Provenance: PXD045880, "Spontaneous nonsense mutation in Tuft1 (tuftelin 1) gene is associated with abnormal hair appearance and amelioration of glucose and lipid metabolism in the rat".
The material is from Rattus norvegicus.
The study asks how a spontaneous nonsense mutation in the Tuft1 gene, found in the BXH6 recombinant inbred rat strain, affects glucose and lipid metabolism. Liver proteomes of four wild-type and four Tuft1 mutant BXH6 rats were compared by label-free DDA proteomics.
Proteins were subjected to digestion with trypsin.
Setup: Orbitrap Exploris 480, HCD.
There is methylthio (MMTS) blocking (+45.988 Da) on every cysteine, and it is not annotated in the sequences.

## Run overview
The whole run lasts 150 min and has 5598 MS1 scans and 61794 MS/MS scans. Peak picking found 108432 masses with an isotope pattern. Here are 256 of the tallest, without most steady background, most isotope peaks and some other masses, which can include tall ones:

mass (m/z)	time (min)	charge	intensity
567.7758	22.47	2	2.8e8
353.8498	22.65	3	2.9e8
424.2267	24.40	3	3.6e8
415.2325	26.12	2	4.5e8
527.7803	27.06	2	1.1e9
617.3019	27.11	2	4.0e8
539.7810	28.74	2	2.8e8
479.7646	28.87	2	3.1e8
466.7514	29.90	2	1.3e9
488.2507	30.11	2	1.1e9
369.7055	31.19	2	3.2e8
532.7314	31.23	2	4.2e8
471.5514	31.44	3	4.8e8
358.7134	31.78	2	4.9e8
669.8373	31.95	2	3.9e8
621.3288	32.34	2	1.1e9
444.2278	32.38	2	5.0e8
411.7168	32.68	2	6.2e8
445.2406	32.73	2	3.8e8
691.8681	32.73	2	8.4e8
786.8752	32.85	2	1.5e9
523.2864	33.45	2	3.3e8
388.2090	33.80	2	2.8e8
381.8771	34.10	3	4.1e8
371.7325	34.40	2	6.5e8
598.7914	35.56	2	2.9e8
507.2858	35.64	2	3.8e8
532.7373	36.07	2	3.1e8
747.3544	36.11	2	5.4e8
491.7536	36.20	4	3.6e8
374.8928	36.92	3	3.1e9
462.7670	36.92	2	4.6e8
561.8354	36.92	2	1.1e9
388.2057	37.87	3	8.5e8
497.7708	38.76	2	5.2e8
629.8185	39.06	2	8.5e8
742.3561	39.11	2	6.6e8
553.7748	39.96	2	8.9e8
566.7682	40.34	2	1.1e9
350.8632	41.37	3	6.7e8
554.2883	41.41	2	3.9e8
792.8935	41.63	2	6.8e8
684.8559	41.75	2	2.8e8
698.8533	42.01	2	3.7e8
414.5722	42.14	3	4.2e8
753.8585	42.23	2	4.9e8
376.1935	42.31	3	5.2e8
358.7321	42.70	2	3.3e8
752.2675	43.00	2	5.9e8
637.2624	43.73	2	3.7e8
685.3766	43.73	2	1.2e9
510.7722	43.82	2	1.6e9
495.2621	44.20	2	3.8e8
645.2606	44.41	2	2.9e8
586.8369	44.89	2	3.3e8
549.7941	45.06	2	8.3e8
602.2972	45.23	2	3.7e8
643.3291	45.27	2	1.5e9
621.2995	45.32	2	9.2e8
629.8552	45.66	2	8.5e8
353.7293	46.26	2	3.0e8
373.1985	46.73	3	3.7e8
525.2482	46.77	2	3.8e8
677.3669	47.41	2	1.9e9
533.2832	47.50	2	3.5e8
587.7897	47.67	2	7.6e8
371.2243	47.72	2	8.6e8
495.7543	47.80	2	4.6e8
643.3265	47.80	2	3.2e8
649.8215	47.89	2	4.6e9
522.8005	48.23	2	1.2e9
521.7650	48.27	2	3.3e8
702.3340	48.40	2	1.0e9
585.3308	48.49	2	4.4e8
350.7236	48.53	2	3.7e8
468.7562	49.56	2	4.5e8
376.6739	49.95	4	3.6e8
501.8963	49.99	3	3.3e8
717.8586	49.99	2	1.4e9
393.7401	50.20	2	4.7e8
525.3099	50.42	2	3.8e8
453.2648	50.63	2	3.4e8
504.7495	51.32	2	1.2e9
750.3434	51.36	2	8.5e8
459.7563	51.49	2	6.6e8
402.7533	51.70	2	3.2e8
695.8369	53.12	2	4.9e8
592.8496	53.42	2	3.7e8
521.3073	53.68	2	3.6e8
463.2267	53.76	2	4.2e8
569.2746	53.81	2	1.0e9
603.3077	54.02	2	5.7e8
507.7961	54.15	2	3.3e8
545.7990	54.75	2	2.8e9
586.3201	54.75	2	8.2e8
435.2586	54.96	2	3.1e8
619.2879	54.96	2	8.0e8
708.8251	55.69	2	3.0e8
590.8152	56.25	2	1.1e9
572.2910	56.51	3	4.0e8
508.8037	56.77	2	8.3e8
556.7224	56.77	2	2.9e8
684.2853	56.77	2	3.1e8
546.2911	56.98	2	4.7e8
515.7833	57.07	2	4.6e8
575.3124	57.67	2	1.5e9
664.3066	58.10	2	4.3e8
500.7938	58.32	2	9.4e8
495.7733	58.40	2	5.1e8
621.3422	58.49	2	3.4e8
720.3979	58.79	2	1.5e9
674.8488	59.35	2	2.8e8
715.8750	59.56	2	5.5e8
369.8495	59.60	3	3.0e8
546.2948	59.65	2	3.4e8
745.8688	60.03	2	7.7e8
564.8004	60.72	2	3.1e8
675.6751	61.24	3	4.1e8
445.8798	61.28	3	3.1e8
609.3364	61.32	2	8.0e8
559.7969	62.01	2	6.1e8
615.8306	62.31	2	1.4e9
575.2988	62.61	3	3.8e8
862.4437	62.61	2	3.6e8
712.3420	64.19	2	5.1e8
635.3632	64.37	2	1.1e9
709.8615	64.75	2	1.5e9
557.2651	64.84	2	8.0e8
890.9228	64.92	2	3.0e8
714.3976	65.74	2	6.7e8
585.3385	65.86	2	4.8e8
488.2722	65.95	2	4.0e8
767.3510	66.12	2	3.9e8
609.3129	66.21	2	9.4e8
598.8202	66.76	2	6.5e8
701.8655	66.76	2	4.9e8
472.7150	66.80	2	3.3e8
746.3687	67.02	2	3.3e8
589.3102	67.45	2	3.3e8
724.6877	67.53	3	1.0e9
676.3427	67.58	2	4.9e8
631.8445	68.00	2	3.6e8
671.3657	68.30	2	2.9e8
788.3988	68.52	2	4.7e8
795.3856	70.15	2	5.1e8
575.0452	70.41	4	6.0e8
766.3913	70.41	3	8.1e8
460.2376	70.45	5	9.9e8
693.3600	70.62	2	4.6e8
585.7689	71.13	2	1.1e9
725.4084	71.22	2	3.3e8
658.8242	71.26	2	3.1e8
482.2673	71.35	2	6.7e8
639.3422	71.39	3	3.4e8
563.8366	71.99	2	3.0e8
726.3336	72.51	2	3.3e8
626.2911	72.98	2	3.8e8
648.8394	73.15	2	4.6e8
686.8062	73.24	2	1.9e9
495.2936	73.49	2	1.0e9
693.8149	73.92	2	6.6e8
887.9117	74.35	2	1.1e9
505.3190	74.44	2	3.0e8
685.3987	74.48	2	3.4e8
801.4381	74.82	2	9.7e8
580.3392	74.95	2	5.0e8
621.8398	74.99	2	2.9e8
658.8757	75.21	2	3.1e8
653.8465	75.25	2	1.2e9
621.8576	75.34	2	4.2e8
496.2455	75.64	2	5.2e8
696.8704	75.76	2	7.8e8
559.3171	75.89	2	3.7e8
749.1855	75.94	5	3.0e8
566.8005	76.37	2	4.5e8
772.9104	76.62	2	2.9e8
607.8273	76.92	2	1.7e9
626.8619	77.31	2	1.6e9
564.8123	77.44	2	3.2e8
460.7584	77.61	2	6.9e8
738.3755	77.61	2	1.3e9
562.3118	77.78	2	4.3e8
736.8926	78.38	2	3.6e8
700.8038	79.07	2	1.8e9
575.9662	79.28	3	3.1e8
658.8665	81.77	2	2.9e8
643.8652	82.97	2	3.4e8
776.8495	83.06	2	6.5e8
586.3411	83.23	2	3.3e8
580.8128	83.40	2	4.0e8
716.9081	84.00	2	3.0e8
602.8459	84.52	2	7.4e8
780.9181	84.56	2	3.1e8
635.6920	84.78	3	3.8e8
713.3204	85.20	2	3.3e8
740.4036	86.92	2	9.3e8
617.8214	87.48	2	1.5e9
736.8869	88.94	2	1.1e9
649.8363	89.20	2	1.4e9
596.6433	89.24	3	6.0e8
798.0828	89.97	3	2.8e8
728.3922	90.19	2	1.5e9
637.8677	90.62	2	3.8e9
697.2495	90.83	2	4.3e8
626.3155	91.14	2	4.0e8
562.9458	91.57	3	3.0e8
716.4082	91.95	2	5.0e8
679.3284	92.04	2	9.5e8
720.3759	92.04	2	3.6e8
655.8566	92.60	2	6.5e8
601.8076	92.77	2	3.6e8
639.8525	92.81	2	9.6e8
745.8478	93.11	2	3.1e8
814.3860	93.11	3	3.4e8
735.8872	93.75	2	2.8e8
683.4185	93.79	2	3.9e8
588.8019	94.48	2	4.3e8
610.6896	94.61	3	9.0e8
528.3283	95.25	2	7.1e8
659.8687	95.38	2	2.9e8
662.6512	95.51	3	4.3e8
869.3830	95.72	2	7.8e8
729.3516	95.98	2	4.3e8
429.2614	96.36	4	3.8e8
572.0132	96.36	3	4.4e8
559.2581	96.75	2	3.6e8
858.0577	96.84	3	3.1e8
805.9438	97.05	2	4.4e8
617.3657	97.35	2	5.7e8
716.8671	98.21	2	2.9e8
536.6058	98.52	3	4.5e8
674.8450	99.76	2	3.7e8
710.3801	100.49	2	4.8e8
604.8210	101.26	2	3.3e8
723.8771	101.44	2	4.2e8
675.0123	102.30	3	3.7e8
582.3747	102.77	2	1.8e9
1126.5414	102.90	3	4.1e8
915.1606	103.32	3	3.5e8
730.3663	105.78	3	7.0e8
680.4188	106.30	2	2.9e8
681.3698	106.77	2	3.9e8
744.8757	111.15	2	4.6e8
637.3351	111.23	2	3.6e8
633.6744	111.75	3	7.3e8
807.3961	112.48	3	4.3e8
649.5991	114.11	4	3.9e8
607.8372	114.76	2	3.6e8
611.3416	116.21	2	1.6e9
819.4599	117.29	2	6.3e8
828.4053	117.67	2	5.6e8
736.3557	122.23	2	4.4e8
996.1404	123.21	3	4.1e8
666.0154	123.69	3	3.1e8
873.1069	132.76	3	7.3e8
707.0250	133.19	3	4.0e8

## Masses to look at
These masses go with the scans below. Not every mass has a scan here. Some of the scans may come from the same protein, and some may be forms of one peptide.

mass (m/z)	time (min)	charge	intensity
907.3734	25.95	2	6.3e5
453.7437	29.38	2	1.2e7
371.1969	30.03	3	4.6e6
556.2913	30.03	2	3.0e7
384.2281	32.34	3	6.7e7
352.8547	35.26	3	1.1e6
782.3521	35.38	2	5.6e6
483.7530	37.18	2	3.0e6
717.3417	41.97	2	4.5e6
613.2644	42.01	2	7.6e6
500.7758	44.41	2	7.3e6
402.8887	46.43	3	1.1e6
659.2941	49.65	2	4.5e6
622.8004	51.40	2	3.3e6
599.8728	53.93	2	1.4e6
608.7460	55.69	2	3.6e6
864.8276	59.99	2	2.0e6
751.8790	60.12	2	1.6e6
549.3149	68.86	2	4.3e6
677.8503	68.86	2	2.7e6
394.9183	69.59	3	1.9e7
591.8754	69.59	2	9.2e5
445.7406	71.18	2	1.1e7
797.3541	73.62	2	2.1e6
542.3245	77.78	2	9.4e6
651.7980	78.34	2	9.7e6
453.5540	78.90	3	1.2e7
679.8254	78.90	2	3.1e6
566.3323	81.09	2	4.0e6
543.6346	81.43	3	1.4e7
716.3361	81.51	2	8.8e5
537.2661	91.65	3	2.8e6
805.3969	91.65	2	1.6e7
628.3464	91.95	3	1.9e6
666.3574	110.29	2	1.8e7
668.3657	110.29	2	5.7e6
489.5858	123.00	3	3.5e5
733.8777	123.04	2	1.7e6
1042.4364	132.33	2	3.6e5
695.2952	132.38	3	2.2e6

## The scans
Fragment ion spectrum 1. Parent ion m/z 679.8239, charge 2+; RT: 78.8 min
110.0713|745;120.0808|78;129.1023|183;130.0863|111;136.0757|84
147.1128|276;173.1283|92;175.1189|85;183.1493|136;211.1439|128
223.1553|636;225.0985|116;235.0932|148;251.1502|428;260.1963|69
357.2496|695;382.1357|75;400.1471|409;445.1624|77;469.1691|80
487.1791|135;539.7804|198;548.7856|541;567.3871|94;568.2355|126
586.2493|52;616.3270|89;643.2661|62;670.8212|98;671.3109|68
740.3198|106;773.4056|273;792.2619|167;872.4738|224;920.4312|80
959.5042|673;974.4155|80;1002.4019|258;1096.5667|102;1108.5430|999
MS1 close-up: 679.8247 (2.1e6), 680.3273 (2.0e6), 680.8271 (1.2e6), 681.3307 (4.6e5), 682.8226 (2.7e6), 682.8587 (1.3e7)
Possible peptides:
* CLHSVGCPLPLK (confidence 99%)
Protein: Phosphoenolpyruvate carboxykinase, cytosolic [GTP] (Pck1, P07379)
Assigned peaks: 110.0713: imm H | 357.2496: y3 | 959.5042: y9 | 223.1553: internal LH-CO | 548.7856: y10++ | 251.1502: internal LH | 400.1471: b3 | 147.1128: y1 | 773.4056: y7 | 1002.4019: b9 | 872.4738: y8 | 539.7804: y10-H2O++ | 129.1023: y1-H2O | 792.2619: b7 | 235.0932: a2 | 183.1493: internal PL-CO | 487.1791: b4 | 211.1439: internal PL | 568.2355: b5-H2O | 225.0985: internal HS | 130.0863: y1-NH3 | 1096.5667: y10 | 670.8212: precursor-H2O++ | 567.3871: y5 | 469.1691: b4-H2O | 445.1624: b8++ | 382.1357: b3-H2O | 260.1963: y2 | 671.3109: precursor-NH3++ | 643.2661: b6 | 586.2493: b5

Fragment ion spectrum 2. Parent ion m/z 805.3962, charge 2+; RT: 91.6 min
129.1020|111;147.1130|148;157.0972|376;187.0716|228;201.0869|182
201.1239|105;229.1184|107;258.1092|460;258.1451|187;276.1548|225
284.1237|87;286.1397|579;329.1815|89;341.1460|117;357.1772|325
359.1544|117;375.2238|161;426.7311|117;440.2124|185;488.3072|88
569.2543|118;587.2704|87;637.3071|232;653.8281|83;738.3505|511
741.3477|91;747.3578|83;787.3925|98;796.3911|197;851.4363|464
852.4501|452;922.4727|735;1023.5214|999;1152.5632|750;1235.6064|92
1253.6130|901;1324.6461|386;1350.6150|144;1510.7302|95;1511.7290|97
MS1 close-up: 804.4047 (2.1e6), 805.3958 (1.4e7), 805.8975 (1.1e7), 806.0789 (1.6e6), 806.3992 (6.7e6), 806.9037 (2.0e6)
Possible peptides:
* VGEATETALTCLVEK (confidence 99%)
Protein: Sarcoplasmic/endoplasmic reticulum calcium ATPase 2 (Atp2a2, P11507) (or a close relative)
Assigned peaks: 1023.5214: y9 | 1253.6130: y11 | 1152.5632: y10 | 922.4727: y8 | 286.1397: b3 | 738.3505: y6 | 851.4363: y7 | 258.1092: internal GEA | 1324.6461: y12 | 157.0972: b2 | 357.1772: b4 | 637.3071: y5 | 187.0716: internal GE | 276.1548: y2 | 796.3911: precursor-H2O++ | 258.1451: a3 | 440.2124: b5-H2O | 201.0869: internal EA | 375.2238: y3 | 147.1130: y1 | 569.2543: b6-H2O | 359.1544: internal GEAT | 129.1020: a2 | 229.1184: internal VE | 201.1239: internal VE-CO | 1235.6064: y11-H2O | 741.3477: b8-H2O | 329.1815: a4 | 488.3072: y4 | 587.2704: b6 | 653.8281: y12-H2O++

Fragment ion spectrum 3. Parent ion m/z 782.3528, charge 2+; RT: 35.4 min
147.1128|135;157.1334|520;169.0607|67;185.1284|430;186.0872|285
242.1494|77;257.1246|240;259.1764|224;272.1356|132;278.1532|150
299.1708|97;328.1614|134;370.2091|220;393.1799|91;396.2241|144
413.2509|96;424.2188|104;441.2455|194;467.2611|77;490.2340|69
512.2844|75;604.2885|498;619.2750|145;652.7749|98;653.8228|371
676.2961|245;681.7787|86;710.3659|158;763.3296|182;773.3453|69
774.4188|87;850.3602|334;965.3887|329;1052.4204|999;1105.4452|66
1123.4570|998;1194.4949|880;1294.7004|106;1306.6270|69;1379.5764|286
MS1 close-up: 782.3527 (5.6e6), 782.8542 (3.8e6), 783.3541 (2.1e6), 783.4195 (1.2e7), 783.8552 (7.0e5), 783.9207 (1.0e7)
Possible peptides:
* ALGQAASDSSGPEDMK (confidence 99%)
Protein: Nodal modulator 1 (Nomo1, D3ZSA9)
Assigned peaks: 1052.4204: y10 | 1123.4570: y11 | 1194.4949: y12 | 157.1334: a2 | 185.1284: b2 | 850.3602: y8 | 965.3887: y9 | 1379.5764: y14 | 186.0872: internal GQ | 676.2961: y6 | 257.1246: internal GQA | 370.2091: b4 | 441.2455: b5 | 763.3296: y7 | 278.1532: y2 | 619.2750: y5 | 147.1128: y1 | 328.1614: internal GQAA | 424.2188: b5-NH3 | 652.7749: y13-H2O++ | 299.1708: internal LGQ | 413.2509: a5 | 393.1799: y3 | 681.7787: y14-NH3++ | 242.1494: b3 | 512.2844: b6 | 773.3453: precursor-H2O++ | 1105.4452: y11-H2O

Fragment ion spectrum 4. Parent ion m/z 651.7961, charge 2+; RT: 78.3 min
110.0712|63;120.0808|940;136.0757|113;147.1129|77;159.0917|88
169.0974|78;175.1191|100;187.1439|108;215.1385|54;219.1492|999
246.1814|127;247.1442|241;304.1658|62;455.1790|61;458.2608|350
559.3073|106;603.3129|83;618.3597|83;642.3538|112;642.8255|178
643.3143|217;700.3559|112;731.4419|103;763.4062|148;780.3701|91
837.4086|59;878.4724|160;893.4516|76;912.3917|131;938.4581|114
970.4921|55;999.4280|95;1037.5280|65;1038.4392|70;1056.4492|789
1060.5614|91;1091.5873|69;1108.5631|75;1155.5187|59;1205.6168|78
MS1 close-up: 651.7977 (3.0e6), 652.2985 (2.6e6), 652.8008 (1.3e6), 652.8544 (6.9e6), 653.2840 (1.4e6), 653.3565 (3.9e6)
Possible peptides:
* FVGSCGFTPDVK (confidence 99%)
Protein: Transducin beta-like protein 2 (Tbl2, A6J0E6)
Assigned peaks: 219.1492: a2 | 120.0808: imm F | 1056.4492: y10 | 458.2608: y4 | 247.1442: b2 | 763.4062: y7 | 912.3917: y8 | 246.1814: y2 | 559.3073: y5 | 999.4280: y9 | 147.1129: y1 | 1038.4392: y10-H2O | 304.1658: b3 | 1155.5187: y11

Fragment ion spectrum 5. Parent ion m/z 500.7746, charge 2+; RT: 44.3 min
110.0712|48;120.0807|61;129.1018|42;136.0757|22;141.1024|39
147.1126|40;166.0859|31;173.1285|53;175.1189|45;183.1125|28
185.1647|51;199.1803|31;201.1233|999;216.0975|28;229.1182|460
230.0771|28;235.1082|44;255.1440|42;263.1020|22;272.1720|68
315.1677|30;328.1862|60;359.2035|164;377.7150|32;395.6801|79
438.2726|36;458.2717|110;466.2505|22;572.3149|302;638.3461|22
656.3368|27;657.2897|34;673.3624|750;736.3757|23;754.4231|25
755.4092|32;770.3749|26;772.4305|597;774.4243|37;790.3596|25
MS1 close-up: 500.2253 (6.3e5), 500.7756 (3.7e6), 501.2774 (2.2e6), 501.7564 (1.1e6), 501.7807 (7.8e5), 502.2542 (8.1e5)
Possible peptides:
* DIVTNVSPR (confidence 99%)
Protein: Dihydropyrimidine dehydrogenase [NADP(+)] (Dpyd, O89000)
Assigned peaks: 201.1233: a2 | 673.3624: y6 | 772.4305: y7 | 229.1182: b2 | 572.3149: y5 | 359.2035: y3 | 458.2717: y4 | 272.1720: y2 | 328.1862: b3 | 175.1189: y1 | 255.1440: y2-NH3 | 377.7150: y7-H2O++ | 755.4092: y7-NH3 | 315.1677: internal VTN | 216.0975: internal TN | 656.3368: y6-NH3 | 754.4231: y7-H2O

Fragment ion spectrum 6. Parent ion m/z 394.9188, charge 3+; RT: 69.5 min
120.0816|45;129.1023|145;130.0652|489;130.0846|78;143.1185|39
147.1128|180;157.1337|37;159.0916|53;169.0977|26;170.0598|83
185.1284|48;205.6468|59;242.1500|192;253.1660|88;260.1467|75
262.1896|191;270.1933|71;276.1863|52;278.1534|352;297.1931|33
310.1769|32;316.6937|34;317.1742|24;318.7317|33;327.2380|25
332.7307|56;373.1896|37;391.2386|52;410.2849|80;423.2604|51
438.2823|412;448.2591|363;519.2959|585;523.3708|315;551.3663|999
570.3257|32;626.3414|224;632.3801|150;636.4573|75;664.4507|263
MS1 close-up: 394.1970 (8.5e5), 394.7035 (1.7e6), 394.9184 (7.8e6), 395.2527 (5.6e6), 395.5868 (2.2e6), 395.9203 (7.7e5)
Possible peptides:
* LRPALLAGIMK (confidence 99%)
Protein: Glutathione S-transferase kappa 1 (Gstk1, P24473)
Assigned peaks: 551.3663: b5 | 519.2959: y5 | 438.2823: b4 | 448.2591: y4 | 278.1534: y2 | 523.3708: a5 | 664.4507: b6 | 242.1500: internal LAG | 147.1128: y1 | 632.3801: y6 | 129.1023: y1-H2O | 253.1660: b2-NH3 | 410.2849: a4 | 130.0846: y1-NH3 | 636.4573: a6 | 270.1933: b2 | 332.7307: b6++ | 391.2386: y3 | 276.1863: b5++ | 185.1284: internal AL | 157.1337: internal AL-CO | 373.1896: internal AGIM | 316.6937: y6++ | 169.0977: internal PA

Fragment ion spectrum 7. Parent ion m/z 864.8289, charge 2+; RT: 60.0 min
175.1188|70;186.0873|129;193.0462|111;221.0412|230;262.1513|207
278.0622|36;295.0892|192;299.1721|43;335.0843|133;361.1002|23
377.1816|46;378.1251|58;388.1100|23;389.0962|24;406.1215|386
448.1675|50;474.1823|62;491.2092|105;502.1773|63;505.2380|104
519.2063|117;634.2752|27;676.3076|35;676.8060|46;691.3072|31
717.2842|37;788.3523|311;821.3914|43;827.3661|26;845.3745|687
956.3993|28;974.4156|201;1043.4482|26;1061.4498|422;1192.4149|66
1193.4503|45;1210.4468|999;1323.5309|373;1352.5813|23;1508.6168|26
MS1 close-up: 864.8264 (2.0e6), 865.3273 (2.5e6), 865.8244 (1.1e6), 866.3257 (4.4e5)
Possible peptides:
* ACGQICSEGPGEQDSR (confidence 99%)
Protein: Elastin microfibril interfacer 1 (Emilin1, A0A8I6AGS7)
Assigned peaks: 1210.4468: y11 | 845.3745: y8 | 1061.4498: y10 | 406.1215: b4 | 1323.5309: y12 | 788.3523: y7 | 221.0412: b2 | 262.1513: y2 | 974.4156: y9 | 335.0843: internal CGQ | 186.0873: internal GQ | 519.2063: b5 | 193.0462: a2 | 491.2092: a5 | 505.2380: y4 | 175.1188: y1 | 502.1773: b5-NH3 | 378.1251: a4 | 448.1675: internal CGQI | 377.1816: y3 | 299.1721: internal GQI | 278.0622: b3 | 691.3072: y6 | 956.3993: y9-H2O | 634.2752: y5 | 1043.4482: y10-H2O | 1508.6168: y14 | 827.3661: y8-H2O | 389.0962: b4-NH3 | 388.1100: b4-H2O

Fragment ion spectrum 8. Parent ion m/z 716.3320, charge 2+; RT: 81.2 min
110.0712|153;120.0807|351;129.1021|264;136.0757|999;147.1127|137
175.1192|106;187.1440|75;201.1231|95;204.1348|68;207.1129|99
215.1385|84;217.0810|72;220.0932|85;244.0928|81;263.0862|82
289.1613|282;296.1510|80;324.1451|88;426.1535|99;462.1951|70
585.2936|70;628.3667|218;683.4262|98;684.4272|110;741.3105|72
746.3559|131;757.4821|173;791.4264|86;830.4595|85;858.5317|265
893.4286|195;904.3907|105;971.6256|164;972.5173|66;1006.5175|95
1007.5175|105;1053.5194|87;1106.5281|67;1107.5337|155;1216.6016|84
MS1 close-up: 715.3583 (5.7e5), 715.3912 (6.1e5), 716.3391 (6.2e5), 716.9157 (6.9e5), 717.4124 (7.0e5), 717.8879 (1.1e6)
Possible peptides:
* ICYIFHETFGR (confidence 99%)
Protein: Dynamin-1-like protein (Dnm1l, O35303)
Assigned peaks: 136.0757: imm Y | 120.0807: imm F | 893.4286: y7 | 110.0712: imm H | 746.3559: y6 | 175.1192: y1 | 1007.5175: y8 M+1 | 426.1535: b3 | 1006.5175: y8 | 263.0862: b2 | 296.1510: y5-H2O++ | 585.2936: y9++

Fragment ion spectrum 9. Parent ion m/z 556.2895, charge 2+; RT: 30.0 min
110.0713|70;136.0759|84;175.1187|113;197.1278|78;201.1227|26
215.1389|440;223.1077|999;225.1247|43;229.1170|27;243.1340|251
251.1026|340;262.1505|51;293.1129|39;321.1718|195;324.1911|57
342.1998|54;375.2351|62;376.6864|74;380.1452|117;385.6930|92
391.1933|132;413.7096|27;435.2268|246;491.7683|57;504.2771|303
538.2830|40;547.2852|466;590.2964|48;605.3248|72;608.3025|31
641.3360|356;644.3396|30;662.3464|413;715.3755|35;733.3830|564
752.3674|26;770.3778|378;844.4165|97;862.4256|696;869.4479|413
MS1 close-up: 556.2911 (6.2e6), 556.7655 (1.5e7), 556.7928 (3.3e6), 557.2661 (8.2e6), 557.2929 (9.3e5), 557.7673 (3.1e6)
Possible peptides:
* EIVEHLSER (confidence 99%)
Protein: UDP-glucuronosyltransferase 1A6 (Ugt1a6, P08430)
Assigned peaks: 547.2852: precursor-H2O++ | 215.1389: a2 | 869.4479: y7 | 770.3778: y6 | 641.3360: y5 | 504.2771: y4 | 243.1340: b2 | 435.2268: y7++ | 321.1718: y5++ | 391.1933: y3 | 175.1187: y1 | 385.6930: y6++ | 376.6864: y6-H2O++ | 110.0713: imm H | 491.7683: y8++ | 324.1911: b3-H2O | 342.1998: b3 | 590.2964: b5-H2O | 225.1247: b2-H2O | 608.3025: b5 | 229.1170: internal VE | 752.3674: y6-H2O | 201.1227: internal LS
Probably co-isolated: SYEAGTEISR/2 at m/z 556.76, with 251.1026: b2 | 262.1505: y2 | 375.2351: y3 | 380.1452: b3 | 605.3248: y5 | 662.3464: y6 | 733.3830: y7 | 862.4256: y8

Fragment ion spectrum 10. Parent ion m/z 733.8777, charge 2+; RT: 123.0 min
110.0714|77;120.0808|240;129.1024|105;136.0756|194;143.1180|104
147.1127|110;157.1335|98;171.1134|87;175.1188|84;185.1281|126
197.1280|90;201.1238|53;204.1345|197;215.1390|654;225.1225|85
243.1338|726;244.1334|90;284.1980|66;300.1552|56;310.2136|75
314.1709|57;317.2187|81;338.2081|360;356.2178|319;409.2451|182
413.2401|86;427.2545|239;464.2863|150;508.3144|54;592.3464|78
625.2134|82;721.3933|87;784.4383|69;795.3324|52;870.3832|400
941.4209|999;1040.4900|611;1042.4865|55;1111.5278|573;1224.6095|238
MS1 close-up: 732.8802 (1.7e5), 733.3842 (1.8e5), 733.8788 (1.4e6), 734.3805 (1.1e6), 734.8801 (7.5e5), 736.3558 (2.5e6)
Possible peptides:
* ELLAVACEQFLGK (confidence 99%)
Protein: Flotillin-2 (Flot2, Q9Z2S9)
Assigned peaks: 941.4209: y8 | 243.1338: b2 | 215.1390: a2 | 1040.4900: y9 | 1111.5278: y10 | 870.3832: y7 | 338.2081: b3-H2O | 356.2178: b3 | 120.0808: imm F | 427.2545: b4 | 1224.6095: y11 | 204.1345: y2 | 409.2451: b4-H2O | 464.2863: y4 | 185.1281: internal LA | 147.1127: y1 | 129.1024: y1-H2O | 143.1180: internal AV-CO | 157.1335: internal LA-CO | 171.1134: internal AV | 721.3933: y6 | 225.1225: b2-H2O | 317.2187: y3 | 592.3464: y5 | 284.1980: internal LAV | 508.3144: b5-H2O

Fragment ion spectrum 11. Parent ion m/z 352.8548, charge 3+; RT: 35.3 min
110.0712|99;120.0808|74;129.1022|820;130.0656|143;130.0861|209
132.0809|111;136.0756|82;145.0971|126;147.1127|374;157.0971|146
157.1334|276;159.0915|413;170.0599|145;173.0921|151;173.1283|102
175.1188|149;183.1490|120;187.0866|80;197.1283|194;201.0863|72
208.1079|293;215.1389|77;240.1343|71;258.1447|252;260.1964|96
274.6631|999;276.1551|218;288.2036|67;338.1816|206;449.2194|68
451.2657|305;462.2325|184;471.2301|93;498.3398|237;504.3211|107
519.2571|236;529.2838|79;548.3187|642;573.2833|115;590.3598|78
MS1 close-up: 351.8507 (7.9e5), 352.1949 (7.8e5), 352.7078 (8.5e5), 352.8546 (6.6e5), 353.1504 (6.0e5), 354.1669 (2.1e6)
Possible peptides:
* WTVEHSLGK (confidence 60%)
Protein: Ubiquinol-cytochrome c reductase complex assembly factor 4 (Uqcc4, D4ACY1), if the peptide is right
Assigned peaks: 129.1022: y1-H2O | 159.0915: imm W | 147.1127: y1 | 130.0861: y1-NH3 | 110.0712: imm H

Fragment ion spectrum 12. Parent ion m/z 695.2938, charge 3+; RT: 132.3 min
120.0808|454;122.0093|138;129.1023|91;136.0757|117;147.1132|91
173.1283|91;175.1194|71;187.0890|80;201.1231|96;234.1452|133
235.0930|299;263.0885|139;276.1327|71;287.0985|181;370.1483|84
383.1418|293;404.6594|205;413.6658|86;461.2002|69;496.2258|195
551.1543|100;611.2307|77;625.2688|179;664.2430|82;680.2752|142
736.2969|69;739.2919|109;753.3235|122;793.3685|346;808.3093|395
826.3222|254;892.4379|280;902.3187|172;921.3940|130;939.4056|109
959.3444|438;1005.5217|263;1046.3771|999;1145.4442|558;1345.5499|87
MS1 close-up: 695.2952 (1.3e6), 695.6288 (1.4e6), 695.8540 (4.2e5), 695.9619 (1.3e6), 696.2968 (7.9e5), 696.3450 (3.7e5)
Possible peptides:
* LCGSGFQSIVSGCQEICSK (confidence 90%)
Protein: 3-ketoacyl-CoA thiolase, mitochondrial (Acaa2, P13437)
Assigned peaks: 1046.3771: y9 | 1145.4442: y10 | 120.0808: imm F | 959.3444: y8 | 808.3093: b8-H2O | 235.0930: a2 | 383.1418: y3 | 826.3222: b8 | 496.2258: y4 | 625.2688: y5 | 902.3187: y7 | 263.0885: b2 | 234.1452: y2 | 921.3940: b9-H2O | 753.3235: y6 | 939.4056: b9 | 739.2919: b7 | 201.1231: internal SI | 147.1132: y1 | 173.1283: internal SI-CO | 129.1023: y1-H2O | 1345.5499: y12 | 611.2307: b6 | 276.1327: internal FQ | 736.2969: y6-NH3
Probably co-isolated: GNDVLVIECNLR/2 at m/z 695.85, with 175.1194: y1 | 287.0985: b3 | 793.3685: y6 | 892.4379: y7 | 1005.5217: y8

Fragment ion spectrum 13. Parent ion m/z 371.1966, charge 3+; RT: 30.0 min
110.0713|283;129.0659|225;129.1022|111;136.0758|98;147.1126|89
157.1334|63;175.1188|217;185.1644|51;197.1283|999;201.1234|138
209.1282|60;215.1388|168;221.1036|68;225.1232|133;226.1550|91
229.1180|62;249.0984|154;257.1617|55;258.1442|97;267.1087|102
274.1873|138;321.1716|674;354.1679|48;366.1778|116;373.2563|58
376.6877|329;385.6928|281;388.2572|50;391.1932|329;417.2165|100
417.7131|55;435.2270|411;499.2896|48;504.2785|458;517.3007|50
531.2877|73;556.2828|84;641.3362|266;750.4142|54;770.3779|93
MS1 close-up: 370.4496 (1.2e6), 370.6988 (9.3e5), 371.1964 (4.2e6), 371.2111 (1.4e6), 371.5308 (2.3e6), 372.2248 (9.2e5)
Same neutral mass as scan 9, in a different charge state and at about the same time. The peaks in common include scan 9's y1, y3, y4, y5, y5++, y6, y6++ and y7++.
Possible peptides:
* EIVEHLSER (confidence 99%)
Protein: UDP-glucuronosyltransferase 1A6 (Ugt1a6, P08430)
Assigned peaks: 321.1716: y5++ | 504.2785: y4 | 435.2270: y7++ | 376.6877: y6-H2O++ | 391.1932: y3 | 110.0713: imm H | 385.6928: y6++ | 641.3362: y5 | 175.1188: y1 | 215.1388: a2 | 249.0984: internal EH-H2O | 201.1234: internal LS | 225.1232: b2-H2O | 366.1778: internal VEH | 267.1087: internal EH | 770.3779: y6 | 229.1180: internal VE

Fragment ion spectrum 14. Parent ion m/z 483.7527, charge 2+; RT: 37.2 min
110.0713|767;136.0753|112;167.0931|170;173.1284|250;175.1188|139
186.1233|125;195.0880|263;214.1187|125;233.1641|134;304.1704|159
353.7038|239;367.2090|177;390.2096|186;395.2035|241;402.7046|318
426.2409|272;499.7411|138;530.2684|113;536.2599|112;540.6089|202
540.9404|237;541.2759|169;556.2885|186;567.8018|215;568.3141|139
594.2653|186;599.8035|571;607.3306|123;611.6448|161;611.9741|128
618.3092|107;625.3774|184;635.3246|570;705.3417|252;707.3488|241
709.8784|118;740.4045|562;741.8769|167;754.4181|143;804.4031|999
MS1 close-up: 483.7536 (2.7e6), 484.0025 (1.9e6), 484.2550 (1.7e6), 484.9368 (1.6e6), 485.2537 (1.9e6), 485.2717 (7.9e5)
Possible peptides:
* DPESILHR (confidence 99%)
Protein: Conserved oligomeric Golgi complex subunit 6 (Cog6, Q68FP9)
Assigned peaks: 110.0713: imm H | 426.2409: y7++ | 625.3774: y5 | 754.4181: y6 | 175.1188: y1

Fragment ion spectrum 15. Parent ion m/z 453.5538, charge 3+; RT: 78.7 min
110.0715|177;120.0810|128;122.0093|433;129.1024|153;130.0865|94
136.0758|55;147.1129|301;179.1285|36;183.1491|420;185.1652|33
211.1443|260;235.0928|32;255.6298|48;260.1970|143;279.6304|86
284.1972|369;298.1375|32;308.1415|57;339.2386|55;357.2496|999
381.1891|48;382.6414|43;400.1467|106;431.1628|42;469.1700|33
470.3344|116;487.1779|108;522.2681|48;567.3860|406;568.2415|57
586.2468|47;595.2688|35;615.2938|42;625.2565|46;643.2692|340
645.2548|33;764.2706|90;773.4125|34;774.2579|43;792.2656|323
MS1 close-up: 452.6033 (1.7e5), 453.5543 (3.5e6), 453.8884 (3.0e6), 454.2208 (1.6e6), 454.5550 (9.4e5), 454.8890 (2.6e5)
Same neutral mass as scan 1, at another charge and at about the same time. Shared peaks include that scan's b5, b6, b7, y1, y2, y3, y5 and y7.
Possible peptides:
* CLHSVGCPLPLK (confidence 99%)
Protein: Phosphoenolpyruvate carboxykinase, cytosolic [GTP] (Pck1, P07379)
Assigned peaks: 357.2496: y3 | 122.0093: a1 | 183.1491: internal PL-CO | 567.3860: y5 | 284.1972: y5++ | 643.2692: b6 | 792.2656: b7 | 147.1129: y1 | 211.1443: internal PL | 110.0715: imm H | 129.1024: y1-H2O | 260.1970: y2 | 470.3344: y4 | 487.1779: b4 | 400.1467: b3 | 130.0865: y1-NH3 | 764.2706: a7 | 568.2415: b5-H2O | 339.2386: y3-H2O | 381.1891: internal HSVG | 586.2468: b5 | 625.2565: b6-H2O | 774.2579: b7-H2O | 179.1285: y3++ | 773.4125: y7 | 469.1700: b4-H2O | 235.0928: a2

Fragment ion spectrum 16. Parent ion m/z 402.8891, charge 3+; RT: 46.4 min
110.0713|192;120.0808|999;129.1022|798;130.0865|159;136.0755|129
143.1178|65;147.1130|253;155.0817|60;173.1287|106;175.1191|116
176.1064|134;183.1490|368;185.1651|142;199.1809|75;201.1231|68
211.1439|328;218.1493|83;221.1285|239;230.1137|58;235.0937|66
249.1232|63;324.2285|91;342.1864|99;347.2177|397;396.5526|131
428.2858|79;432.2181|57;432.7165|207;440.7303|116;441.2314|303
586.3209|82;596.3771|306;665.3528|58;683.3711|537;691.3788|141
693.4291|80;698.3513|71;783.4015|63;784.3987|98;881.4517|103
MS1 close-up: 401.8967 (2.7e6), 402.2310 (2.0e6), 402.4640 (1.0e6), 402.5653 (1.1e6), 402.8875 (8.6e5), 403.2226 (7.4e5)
Possible peptides:
* FTFKPPVNEK (confidence 90%)
Protein: Cytochrome P450 2J3 (Cyp2j3, P51590)
Assigned peaks: 120.0808: imm F | 129.1022: y1-H2O | 683.3711: y6 | 147.1130: y1 | 221.1285: a2 | 130.0865: y1-NH3 | 342.1864: y6++ | 586.3209: y5 | 249.1232: b2 | 665.3528: y6-H2O

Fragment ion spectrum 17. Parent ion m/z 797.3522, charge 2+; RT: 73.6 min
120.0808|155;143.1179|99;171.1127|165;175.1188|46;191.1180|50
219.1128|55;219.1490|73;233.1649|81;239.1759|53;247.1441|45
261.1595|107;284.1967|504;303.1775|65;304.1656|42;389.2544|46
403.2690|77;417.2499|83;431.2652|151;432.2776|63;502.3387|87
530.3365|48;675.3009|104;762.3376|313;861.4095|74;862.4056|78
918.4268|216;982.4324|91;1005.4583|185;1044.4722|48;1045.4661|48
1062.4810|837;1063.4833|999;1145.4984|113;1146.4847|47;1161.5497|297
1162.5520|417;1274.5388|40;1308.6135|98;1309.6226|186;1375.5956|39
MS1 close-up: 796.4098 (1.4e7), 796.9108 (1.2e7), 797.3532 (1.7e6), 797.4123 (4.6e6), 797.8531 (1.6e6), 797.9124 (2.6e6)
Possible peptides:
* FATEYCNTIEGTAK (confidence 90%)
Protein: Dynamin-1-like protein (Dnm1l, O35303)
Assigned peaks: 120.0808: imm F | 1145.4984: y10 | 982.4324: y9 | 219.1128: b2 | 191.1180: a2 | 1274.5388: y11 | 1375.5956: y12

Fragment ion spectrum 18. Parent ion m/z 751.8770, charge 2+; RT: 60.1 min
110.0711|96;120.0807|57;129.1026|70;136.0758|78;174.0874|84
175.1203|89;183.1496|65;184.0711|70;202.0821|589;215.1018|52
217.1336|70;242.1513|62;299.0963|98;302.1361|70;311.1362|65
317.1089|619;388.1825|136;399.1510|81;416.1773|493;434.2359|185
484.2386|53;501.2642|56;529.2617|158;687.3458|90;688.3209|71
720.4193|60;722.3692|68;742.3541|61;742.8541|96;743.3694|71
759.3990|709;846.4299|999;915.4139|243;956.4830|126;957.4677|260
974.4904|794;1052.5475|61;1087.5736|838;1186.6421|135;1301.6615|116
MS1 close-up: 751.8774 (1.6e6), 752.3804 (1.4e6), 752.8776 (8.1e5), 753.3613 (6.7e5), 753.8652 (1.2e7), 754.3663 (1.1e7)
Possible peptides:
* NSDVLQSPLDSTAR (confidence 99%)
Protein: procollagen galactosyltransferase (Colgalt1, A6K9X0)
Assigned peaks: 846.4299: y8 | 1087.5736: y10 | 974.4904: y9 | 759.3990: y7 | 317.1089: b3 | 202.0821: b2 | 416.1773: b4 | 957.4677: y9-NH3 | 434.2359: y4 | 529.2617: b5 | 388.1825: a4 | 1186.6421: y11 | 956.4830: y9-H2O | 1301.6615: y12 | 299.0963: b3-H2O | 175.1203: y1 | 174.0874: a2 | 399.1510: b4-NH3 | 743.3694: precursor-NH3++ | 184.0711: b2-H2O | 302.1361: internal SDV | 242.1513: internal LQ | 501.2642: a5 | 215.1018: internal DV

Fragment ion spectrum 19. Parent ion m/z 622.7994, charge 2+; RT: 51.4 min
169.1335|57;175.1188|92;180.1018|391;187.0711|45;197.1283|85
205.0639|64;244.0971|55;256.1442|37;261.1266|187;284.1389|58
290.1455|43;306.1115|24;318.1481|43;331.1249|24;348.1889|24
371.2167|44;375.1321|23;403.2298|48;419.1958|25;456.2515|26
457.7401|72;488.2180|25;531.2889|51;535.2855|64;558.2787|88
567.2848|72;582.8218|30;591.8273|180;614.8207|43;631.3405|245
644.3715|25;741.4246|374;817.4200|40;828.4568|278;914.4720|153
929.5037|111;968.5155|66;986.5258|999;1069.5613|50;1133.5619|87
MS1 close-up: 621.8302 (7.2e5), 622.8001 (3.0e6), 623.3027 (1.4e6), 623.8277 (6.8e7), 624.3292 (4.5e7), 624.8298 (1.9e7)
Possible peptides:
* ADGSPWPSVGSGK (confidence 90%)
Protein: Dihydropyrimidine dehydrogenase [NADP(+)] (Dpyd, O89000)
Assigned peaks: 631.3405: y7 | 914.4720: y9 | 457.7401: y9++ | 187.0711: b2 | 817.4200: y8 | 348.1889: y4 | 331.1249: b4

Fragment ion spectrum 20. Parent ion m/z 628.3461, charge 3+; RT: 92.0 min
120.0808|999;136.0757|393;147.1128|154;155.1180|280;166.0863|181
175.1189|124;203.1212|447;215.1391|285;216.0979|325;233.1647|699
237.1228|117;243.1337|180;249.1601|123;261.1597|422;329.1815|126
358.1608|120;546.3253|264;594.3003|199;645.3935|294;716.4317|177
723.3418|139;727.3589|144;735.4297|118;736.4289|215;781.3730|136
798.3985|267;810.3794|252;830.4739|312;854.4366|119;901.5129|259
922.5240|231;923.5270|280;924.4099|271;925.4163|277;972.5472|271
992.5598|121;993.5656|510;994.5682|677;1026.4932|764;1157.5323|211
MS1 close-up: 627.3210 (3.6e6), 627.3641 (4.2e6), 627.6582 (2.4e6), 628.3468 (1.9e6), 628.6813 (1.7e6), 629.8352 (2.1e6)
Possible peptides:
* LEDIANAALAANAVTQVAK (confidence 99%)
Protein: Sec1 family domain-containing protein 1 (Scfd1, Q62991)
Assigned peaks: 830.4739: y8 | 645.3935: y6 | 215.1391: a2 | 972.5472: y10 | 798.3985: b8 | 546.3253: y5 | 901.5129: y9 | 243.1337: b2 | 716.4317: y7 | 147.1128: y1 | 727.3589: b7 | 781.3730: b8-NH3 | 329.1815: internal VTQ | 358.1608: b3

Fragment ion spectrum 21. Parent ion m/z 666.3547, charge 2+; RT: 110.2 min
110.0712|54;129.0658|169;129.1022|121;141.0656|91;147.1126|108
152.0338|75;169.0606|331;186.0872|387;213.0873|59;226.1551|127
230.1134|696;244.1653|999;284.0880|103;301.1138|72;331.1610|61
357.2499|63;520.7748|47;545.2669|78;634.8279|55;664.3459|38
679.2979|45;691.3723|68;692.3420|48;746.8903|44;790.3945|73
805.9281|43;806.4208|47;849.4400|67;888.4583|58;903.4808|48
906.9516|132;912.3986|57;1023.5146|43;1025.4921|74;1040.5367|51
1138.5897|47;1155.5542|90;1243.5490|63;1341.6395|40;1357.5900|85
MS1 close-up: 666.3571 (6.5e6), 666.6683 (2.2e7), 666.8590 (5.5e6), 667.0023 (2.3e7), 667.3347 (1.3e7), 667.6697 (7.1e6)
Possible peptides:
* GQADGFGLDILPK via the M+1 peak (confidence 80%)
Assigned peaks: 244.1653: y2 | 186.0872: b2 | 169.0606: b2-NH3 | 226.1551: y2-H2O | 129.1022: y1-H2O | 147.1126: y1 | 357.2499: y3

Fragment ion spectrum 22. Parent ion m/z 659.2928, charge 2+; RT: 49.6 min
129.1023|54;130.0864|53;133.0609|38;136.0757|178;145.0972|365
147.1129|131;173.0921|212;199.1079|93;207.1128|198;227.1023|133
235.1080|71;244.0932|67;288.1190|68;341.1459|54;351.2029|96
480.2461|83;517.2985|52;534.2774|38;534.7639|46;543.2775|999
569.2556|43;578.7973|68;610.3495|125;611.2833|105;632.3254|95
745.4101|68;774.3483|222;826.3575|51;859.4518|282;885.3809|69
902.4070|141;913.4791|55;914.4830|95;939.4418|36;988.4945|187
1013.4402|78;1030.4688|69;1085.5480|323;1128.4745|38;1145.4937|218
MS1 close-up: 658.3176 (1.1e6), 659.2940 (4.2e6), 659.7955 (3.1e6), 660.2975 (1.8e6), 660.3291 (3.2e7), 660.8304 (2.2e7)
Possible peptides:
* TADQQYMEGFK (confidence 99%)
Protein: Hsp90 co-chaperone Cdc37 (Cdc37, Q63692)
Assigned peaks: 145.0972: a2 | 774.3483: y6 | 1145.4937: y9 | 173.0921: b2 | 136.0757: imm Y | 902.4070: y7 | 147.1129: y1 | 611.2833: y5 | 351.2029: y3 | 480.2461: y4 | 1013.4402: y8-NH3 | 1030.4688: y8 | 885.3809: y7-NH3 | 288.1190: b3 | 129.1023: y1-H2O | 130.0864: y1-NH3 | 1128.4745: y9-NH3

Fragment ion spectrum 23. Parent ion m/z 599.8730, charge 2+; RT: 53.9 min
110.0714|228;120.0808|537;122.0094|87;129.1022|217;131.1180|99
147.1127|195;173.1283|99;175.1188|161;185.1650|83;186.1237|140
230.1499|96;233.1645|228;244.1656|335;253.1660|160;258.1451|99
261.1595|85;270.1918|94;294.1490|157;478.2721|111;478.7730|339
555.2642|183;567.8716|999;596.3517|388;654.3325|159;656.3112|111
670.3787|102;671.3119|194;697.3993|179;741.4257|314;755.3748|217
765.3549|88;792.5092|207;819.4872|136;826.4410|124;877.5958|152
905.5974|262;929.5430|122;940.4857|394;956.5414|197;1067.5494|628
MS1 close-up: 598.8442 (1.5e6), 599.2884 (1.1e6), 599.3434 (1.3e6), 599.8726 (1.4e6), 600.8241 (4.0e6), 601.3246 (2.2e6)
Against scan 6, the neutral mass is about 16.00 Da heavier. The peaks in common include scan 6's b2 and y1. Moved by the same mass: scan 6's y2 to 294.1490.
Possible peptides:
* LRPALLAGIM[Oxidation]K (confidence 90%)
Protein: Glutathione S-transferase kappa 1 (Gstk1, P24473)
Assigned peaks: 567.8716: precursor-CH4SO++ | 905.5974: b9 | 129.1022: y1-H2O | 792.5092: b8 | 147.1127: y1 | 253.1660: b2-NH3 | 294.1490: y2 | 877.5958: a9 | 929.5430: y9 | 230.1499: y2-CH4SO | 270.1918: b2
Probably co-isolated: IFNETPINPR/2 at m/z 600.82, with 175.1188: y1 | 261.1595: b2 | 596.3517: y5 | 697.3993: y6 | 826.4410: y7 | 940.4857: y8

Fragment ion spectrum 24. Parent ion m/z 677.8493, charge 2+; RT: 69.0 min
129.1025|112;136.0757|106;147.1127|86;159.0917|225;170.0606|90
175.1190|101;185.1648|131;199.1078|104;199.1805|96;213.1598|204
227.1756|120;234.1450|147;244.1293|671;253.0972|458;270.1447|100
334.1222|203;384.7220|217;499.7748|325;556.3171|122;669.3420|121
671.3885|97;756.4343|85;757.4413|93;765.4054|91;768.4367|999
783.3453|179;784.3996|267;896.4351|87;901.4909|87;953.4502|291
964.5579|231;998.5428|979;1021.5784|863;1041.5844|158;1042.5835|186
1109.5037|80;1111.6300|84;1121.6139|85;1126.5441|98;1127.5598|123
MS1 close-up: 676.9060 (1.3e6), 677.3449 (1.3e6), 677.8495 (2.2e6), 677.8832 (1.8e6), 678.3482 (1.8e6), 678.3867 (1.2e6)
Possible peptides:
* WM[Oxidation]GPVPPTLNAR (confidence 90%)
Protein: Glutathione S-transferase kappa 1 (Gstk1, P24473)
Assigned peaks: 768.4367: y7 | 1021.5784: y10 | 964.5579: y9 | 159.0917: imm W | 384.7220: y7++ | 334.1222: b2 | 556.3171: y5-H2O | 669.3420: precursor-NH3++ | 175.1190: y1 | 671.3885: y6

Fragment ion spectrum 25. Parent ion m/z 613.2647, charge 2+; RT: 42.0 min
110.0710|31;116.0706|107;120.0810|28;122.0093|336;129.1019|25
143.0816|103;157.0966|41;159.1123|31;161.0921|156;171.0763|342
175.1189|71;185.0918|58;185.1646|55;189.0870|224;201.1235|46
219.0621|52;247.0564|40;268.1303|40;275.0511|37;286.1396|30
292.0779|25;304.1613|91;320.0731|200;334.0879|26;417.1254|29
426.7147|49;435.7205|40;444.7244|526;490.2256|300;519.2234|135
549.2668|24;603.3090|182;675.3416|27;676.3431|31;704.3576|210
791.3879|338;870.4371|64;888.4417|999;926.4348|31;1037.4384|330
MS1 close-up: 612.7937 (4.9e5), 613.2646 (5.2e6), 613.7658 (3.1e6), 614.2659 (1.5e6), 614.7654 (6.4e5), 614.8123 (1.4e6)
Possible peptides:
* STCPSTLGEER (confidence 99%)
Protein: PNKD metallo-beta-lactamase domain containing (Pnkd, D3ZXB0)
Assigned peaks: 888.4417: y8 | 444.7244: y8++ | 171.0763: b2-H2O | 791.3879: y7 | 1037.4384: y9 | 490.2256: y4 | 189.0870: b2 | 704.3576: y6 | 320.0731: b3-H2O | 603.3090: y5 | 161.0921: a2 | 519.2234: y9++ | 304.1613: y2 | 175.1189: y1 | 870.4371: y8-H2O | 185.0918: internal PS | 219.0621: internal CP-CO | 157.0966: internal PS-CO | 247.0564: internal CP | 435.7205: y8-H2O++ | 268.1303: internal PST-H2O | 286.1396: internal PST | 417.1254: b4-H2O | 334.0879: internal CPS

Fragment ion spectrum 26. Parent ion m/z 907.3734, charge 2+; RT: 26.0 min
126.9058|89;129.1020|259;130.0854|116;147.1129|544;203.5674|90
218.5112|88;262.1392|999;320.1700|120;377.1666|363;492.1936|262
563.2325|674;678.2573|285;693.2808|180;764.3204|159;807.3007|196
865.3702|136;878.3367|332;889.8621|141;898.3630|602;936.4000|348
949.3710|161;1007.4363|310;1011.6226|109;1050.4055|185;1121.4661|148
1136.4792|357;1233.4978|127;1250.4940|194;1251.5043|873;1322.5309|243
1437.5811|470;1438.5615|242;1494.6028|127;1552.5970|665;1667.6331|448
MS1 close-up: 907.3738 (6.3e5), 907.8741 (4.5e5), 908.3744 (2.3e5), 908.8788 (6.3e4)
Possible peptides:
* YREDEATAAEDADDDK (confidence 99%)
Protein: Beta-catenin-like protein 1 (Ctnnbl1, Q4V8K2)
Assigned peaks: 262.1392: y2 | 1251.5043: b11 | 563.2325: y5 | 1552.5970: b14 | 898.3630: precursor-H2O++ | 147.1129: y1 | 1437.5811: b13 | 1667.6331: b15 | 377.1666: y3 | 1136.4792: b10 | 936.4000: b8 | 878.3367: y8 | 1007.4363: b9 | 678.2573: y6 | 492.1936: y4 | 129.1020: y1-H2O | 1322.5309: b12 | 807.3007: y7 | 1250.4940: y12 | 1050.4055: y10 | 693.2808: b5 | 949.3710: y9 | 764.3204: b6 | 1121.4661: y11 | 865.3702: b7 | 1233.4978: b11-H2O | 320.1700: b2 | 130.0854: y1-NH3

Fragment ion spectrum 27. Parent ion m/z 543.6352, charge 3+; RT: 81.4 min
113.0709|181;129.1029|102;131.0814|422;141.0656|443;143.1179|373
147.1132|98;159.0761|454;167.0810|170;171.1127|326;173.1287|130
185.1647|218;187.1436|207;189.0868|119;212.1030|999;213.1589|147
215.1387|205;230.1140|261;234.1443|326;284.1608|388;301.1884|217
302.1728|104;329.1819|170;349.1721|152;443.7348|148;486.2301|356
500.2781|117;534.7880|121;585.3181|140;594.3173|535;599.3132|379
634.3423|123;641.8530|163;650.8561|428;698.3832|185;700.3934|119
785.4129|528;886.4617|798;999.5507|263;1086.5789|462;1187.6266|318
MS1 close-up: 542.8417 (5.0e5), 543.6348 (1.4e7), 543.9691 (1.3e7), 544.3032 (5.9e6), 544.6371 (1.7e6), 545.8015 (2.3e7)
Possible peptides:
* GTAVLTSLTSVLHDSK (confidence 99%)
Protein: Cytochrome P450 2C13, male-specific (Cyp2c13, P20814)
Assigned peaks: 212.1030: b3-H2O | 886.4617: y8 | 594.3173: y11++ | 785.4129: y7 | 1086.5789: y10 | 159.0761: b2 | 141.0656: b2-H2O | 650.8561: y12++ | 131.0814: a2 | 284.1608: internal LTS-H2O | 599.3132: y5 | 143.1179: internal AV-CO | 486.2301: y4 | 171.1127: internal AV | 234.1443: y2 | 1187.6266: y11 | 999.5507: y9 | 230.1140: b3 | 185.1647: internal VL-CO | 301.1884: a4 | 187.1436: internal LT-CO | 215.1387: internal LT | 698.3832: y6 | 329.1819: b4 | 641.8530: y12-H2O++ | 349.1721: y3 | 443.7348: y8++ | 213.1589: internal VL | 534.7880: y10-H2O++ | 700.3934: y13++ | 189.0868: internal TS | 500.2781: y9++ | 302.1728: internal LTS | 129.1029: y1-H2O | 147.1132: y1

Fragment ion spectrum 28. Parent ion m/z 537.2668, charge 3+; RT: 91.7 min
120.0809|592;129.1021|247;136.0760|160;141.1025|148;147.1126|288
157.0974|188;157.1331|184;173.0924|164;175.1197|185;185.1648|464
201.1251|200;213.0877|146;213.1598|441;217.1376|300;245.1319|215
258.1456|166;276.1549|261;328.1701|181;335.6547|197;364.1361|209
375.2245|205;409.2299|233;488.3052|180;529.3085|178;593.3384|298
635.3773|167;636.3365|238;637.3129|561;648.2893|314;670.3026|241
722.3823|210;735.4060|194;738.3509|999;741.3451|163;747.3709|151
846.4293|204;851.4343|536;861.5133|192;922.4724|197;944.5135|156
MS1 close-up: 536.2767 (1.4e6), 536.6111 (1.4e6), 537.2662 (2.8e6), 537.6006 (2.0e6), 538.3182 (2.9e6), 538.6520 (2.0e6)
Same neutral mass as scan 2, at another charge and at about the same time. The peaks in common include that scan's b2, y1, y2, y3, y4, y6, y7 and y8.
Possible peptides:
* VGEATETALTCLVEK (confidence 99%)
Protein: Sarcoplasmic/endoplasmic reticulum calcium ATPase 2 (Atp2a2, P11507) (or a close relative)
Assigned peaks: 738.3509: y6 | 851.4343: y7 | 185.1648: internal LV-CO | 213.1598: internal LV | 147.1126: y1 | 276.1549: y2 | 129.1021: a2 | 670.3026: b7-H2O | 364.1361: internal LTC | 375.2245: y3 | 922.4724: y8 | 157.0974: b2 | 488.3052: y4 | 258.1456: a3 | 173.0924: internal AT | 741.3451: b8-H2O

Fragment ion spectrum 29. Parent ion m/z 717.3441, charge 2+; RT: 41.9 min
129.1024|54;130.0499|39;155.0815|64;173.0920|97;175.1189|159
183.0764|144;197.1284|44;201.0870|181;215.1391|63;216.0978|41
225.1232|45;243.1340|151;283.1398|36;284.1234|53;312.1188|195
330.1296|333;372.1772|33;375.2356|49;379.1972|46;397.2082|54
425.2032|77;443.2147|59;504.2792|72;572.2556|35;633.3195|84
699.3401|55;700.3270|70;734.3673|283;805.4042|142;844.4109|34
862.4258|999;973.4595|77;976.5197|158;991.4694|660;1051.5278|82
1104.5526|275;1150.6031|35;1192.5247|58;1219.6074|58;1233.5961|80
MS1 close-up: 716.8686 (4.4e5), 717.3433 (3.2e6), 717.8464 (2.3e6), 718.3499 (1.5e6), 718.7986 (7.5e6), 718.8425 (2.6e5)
Possible peptides:
* EAELEGATEETVR (confidence 99%)
Protein: Methylthioribose-1-phosphate isomerase (Mri1, Q5HZE4)
Assigned peaks: 862.4258: y8 | 991.4694: y9 | 330.1296: b3 | 734.3673: y6 | 1104.5526: y10 | 312.1188: b3-H2O | 201.0870: b2 | 175.1189: y1 | 243.1340: internal EL | 183.0764: b2-H2O | 805.4042: y7 | 173.0920: a2 | 633.3195: y5 | 1233.5961: y11 | 973.4595: y9-H2O | 425.2032: b4-H2O | 504.2792: y4 | 215.1391: internal EL-CO | 443.2147: b4 | 375.2356: y3 | 225.1232: internal EL-H2O | 572.2556: b5 | 844.4109: y8-H2O | 372.1772: internal ELE

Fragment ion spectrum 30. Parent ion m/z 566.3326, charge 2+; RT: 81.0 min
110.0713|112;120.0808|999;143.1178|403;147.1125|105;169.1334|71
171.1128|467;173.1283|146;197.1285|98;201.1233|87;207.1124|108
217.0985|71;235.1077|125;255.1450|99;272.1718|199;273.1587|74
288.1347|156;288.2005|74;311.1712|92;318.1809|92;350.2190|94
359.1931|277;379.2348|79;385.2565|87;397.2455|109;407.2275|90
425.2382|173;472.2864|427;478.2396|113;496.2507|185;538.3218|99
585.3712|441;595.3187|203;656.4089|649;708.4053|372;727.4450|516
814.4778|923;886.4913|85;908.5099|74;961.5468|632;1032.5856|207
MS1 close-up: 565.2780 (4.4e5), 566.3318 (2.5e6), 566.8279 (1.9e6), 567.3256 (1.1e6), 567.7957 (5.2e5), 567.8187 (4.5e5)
Possible peptides:
* VAFSAALSLPR (confidence 99%)
Protein: Elastin microfibril interfacer 1 (Emilin1, A0A8I6AGS7)
Assigned peaks: 120.0808: imm F | 814.4778: y8 | 656.4089: y6 | 961.5468: y9 | 727.4450: y7 | 171.1128: b2 | 585.3712: y5 | 472.2864: y4 | 143.1178: a2 | 1032.5856: y10 | 272.1718: y2 | 173.1283: internal LS-CO | 235.1077: internal FS | 207.1124: internal FS-CO | 255.1450: y2-NH3 | 318.1809: b3 | 201.1233: internal LS | 385.2565: y3 | 217.0985: internal FS-H2O

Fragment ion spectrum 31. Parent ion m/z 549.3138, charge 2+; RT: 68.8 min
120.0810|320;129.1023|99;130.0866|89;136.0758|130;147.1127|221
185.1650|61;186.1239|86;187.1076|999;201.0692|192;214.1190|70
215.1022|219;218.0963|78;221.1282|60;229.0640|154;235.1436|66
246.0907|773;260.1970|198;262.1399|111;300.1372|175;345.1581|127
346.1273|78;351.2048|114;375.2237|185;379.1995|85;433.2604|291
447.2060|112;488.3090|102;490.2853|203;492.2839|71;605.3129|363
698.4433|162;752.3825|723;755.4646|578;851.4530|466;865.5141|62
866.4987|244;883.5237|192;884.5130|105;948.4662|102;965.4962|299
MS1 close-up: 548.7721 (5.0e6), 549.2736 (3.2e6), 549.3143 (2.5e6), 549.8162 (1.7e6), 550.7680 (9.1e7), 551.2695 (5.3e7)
Possible peptides:
* DVQGPLILDK (confidence 99%)
Protein: Complex I intermediate-associated protein 30, mitochondrial (Ndufaf1, A6HPG9)
Assigned peaks: 187.1076: a2 | 755.4646: y7 | 433.2604: y8-H2O++ | 866.4987: y8-NH3 | 147.1127: y1 | 215.1022: b2 | 883.5237: y8 | 375.2237: y3 | 698.4433: y6 | 262.1399: y2 | 488.3090: y4 | 129.1023: y1-H2O | 130.0866: y1-NH3 | 865.5141: y8-H2O
Probably co-isolated: MNVFDTELK/2 at m/z 548.77, with 246.0907: b2 | 260.1970: y2 | 345.1581: b3 | 490.2853: y4 | 605.3129: y5 | 752.3825: y6 | 851.4530: y7 | 965.4962: y8

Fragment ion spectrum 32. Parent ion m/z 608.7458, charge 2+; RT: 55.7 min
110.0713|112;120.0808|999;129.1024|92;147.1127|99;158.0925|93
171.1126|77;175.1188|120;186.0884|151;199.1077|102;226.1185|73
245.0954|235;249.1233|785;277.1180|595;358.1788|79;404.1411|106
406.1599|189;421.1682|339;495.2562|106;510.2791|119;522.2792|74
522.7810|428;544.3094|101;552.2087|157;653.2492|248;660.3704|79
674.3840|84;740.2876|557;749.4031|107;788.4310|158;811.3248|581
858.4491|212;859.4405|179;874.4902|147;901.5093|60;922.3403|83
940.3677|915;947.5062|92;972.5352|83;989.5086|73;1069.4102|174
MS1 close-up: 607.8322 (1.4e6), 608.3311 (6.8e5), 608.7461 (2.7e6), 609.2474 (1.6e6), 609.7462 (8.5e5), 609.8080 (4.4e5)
Possible peptides:
* FEEASTMPCR (confidence 99%)
Protein: Transducin beta-like protein 2 (Tbl2, A6J0E6)
Assigned peaks: 120.0808: imm F | 940.3677: y8 | 249.1233: a2 | 277.1180: b2 | 811.3248: y7 | 740.2876: y6 | 421.1682: y3 | 406.1599: b3 | 1069.4102: y9 | 552.2087: y4 | 175.1188: y1 | 404.1411: y3-NH3 | 158.0925: y1-NH3

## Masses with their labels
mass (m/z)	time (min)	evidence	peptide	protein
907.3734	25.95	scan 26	YREDEATAAEDADDDK	Ctnnbl1
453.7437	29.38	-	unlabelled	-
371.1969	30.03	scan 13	EIVEHLSER	Ugt1a6
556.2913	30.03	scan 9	EIVEHLSER	Ugt1a6
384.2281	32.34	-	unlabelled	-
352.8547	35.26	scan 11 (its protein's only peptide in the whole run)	WTVEHSLGK (uncertain)	Uqcc4, if the peptide is right (rests on one peptide)
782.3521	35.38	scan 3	ALGQAASDSSGPEDMK	Nomo1
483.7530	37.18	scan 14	DPESILHR	Cog6
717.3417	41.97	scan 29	EAELEGATEETVR	Mri1
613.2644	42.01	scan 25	STCPSTLGEER	Pnkd
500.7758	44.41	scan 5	DIVTNVSPR	Dpyd
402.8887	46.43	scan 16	FTFKPPVNEK	Cyp2j3
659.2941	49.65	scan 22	TADQQYMEGFK	Cdc37
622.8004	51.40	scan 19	ADGSPWPSVGSGK	Dpyd
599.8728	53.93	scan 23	LRPALLAGIM[Oxidation]K	Gstk1
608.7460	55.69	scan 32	FEEASTMPCR	Tbl2
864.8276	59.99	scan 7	ACGQICSEGPGEQDSR	Emilin1
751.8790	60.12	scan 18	NSDVLQSPLDSTAR	Colgalt1
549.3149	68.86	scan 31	DVQGPLILDK	Ndufaf1
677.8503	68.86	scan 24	WM[Oxidation]GPVPPTLNAR	Gstk1
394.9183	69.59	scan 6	LRPALLAGIMK	Gstk1
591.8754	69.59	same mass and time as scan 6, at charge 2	LRPALLAGIMK	Gstk1
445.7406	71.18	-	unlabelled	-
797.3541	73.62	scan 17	FATEYCNTIEGTAK	Dnm1l
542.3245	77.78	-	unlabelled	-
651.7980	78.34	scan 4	FVGSCGFTPDVK	Tbl2
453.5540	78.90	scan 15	CLHSVGCPLPLK	Pck1
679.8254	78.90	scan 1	CLHSVGCPLPLK	Pck1
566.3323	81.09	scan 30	VAFSAALSLPR	Emilin1
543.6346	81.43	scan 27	GTAVLTSLTSVLHDSK	Cyp2c13
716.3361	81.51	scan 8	ICYIFHETFGR	Dnm1l
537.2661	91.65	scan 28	VGEATETALTCLVEK	Atp2a2 (or a close relative)
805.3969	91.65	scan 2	VGEATETALTCLVEK	Atp2a2 (or a close relative)
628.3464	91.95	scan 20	LEDIANAALAANAVTQVAK	Scfd1
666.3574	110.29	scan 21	GQADGFGLDILPK via the M+1 peak (uncertain)	-
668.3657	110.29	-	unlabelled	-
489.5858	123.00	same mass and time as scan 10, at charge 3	ELLAVACEQFLGK	Flot2
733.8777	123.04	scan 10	ELLAVACEQFLGK	Flot2
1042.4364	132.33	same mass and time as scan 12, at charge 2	LCGSGFQSIVSGCQEICSK	Acaa2
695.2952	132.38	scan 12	LCGSGFQSIVSGCQEICSK	Acaa2

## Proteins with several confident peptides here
- Scans 4 and 32: 2 peptides of Transducin beta-like protein 2 (Tbl2, A6J0E6). These scans cover residues 239-250 and 322-331 of its 442 residues.
- Scans 5 and 19: 2 peptides of Dihydropyrimidine dehydrogenase [NADP(+)] (Dpyd, O89000). These scans cover residues 581-589 and 746-758 of its 1025 residues.
- Scans 6, 23 and 24: 2 peptides of Glutathione S-transferase kappa 1 (Gstk1, P24473). These scans cover residues 39-49 and 214-225 of its 226 residues.
- Scans 7 and 30: 2 peptides of Elastin microfibril interfacer 1 (Emilin1, A0A8I6AGS7). These scans cover residues 525-540 and 919-929 of its 1064 residues.
- Scans 8 and 17: 2 peptides of Dynamin-1-like protein (Dnm1l, O35303). These scans cover residues 353-366 and 379-389 of its 755 residues.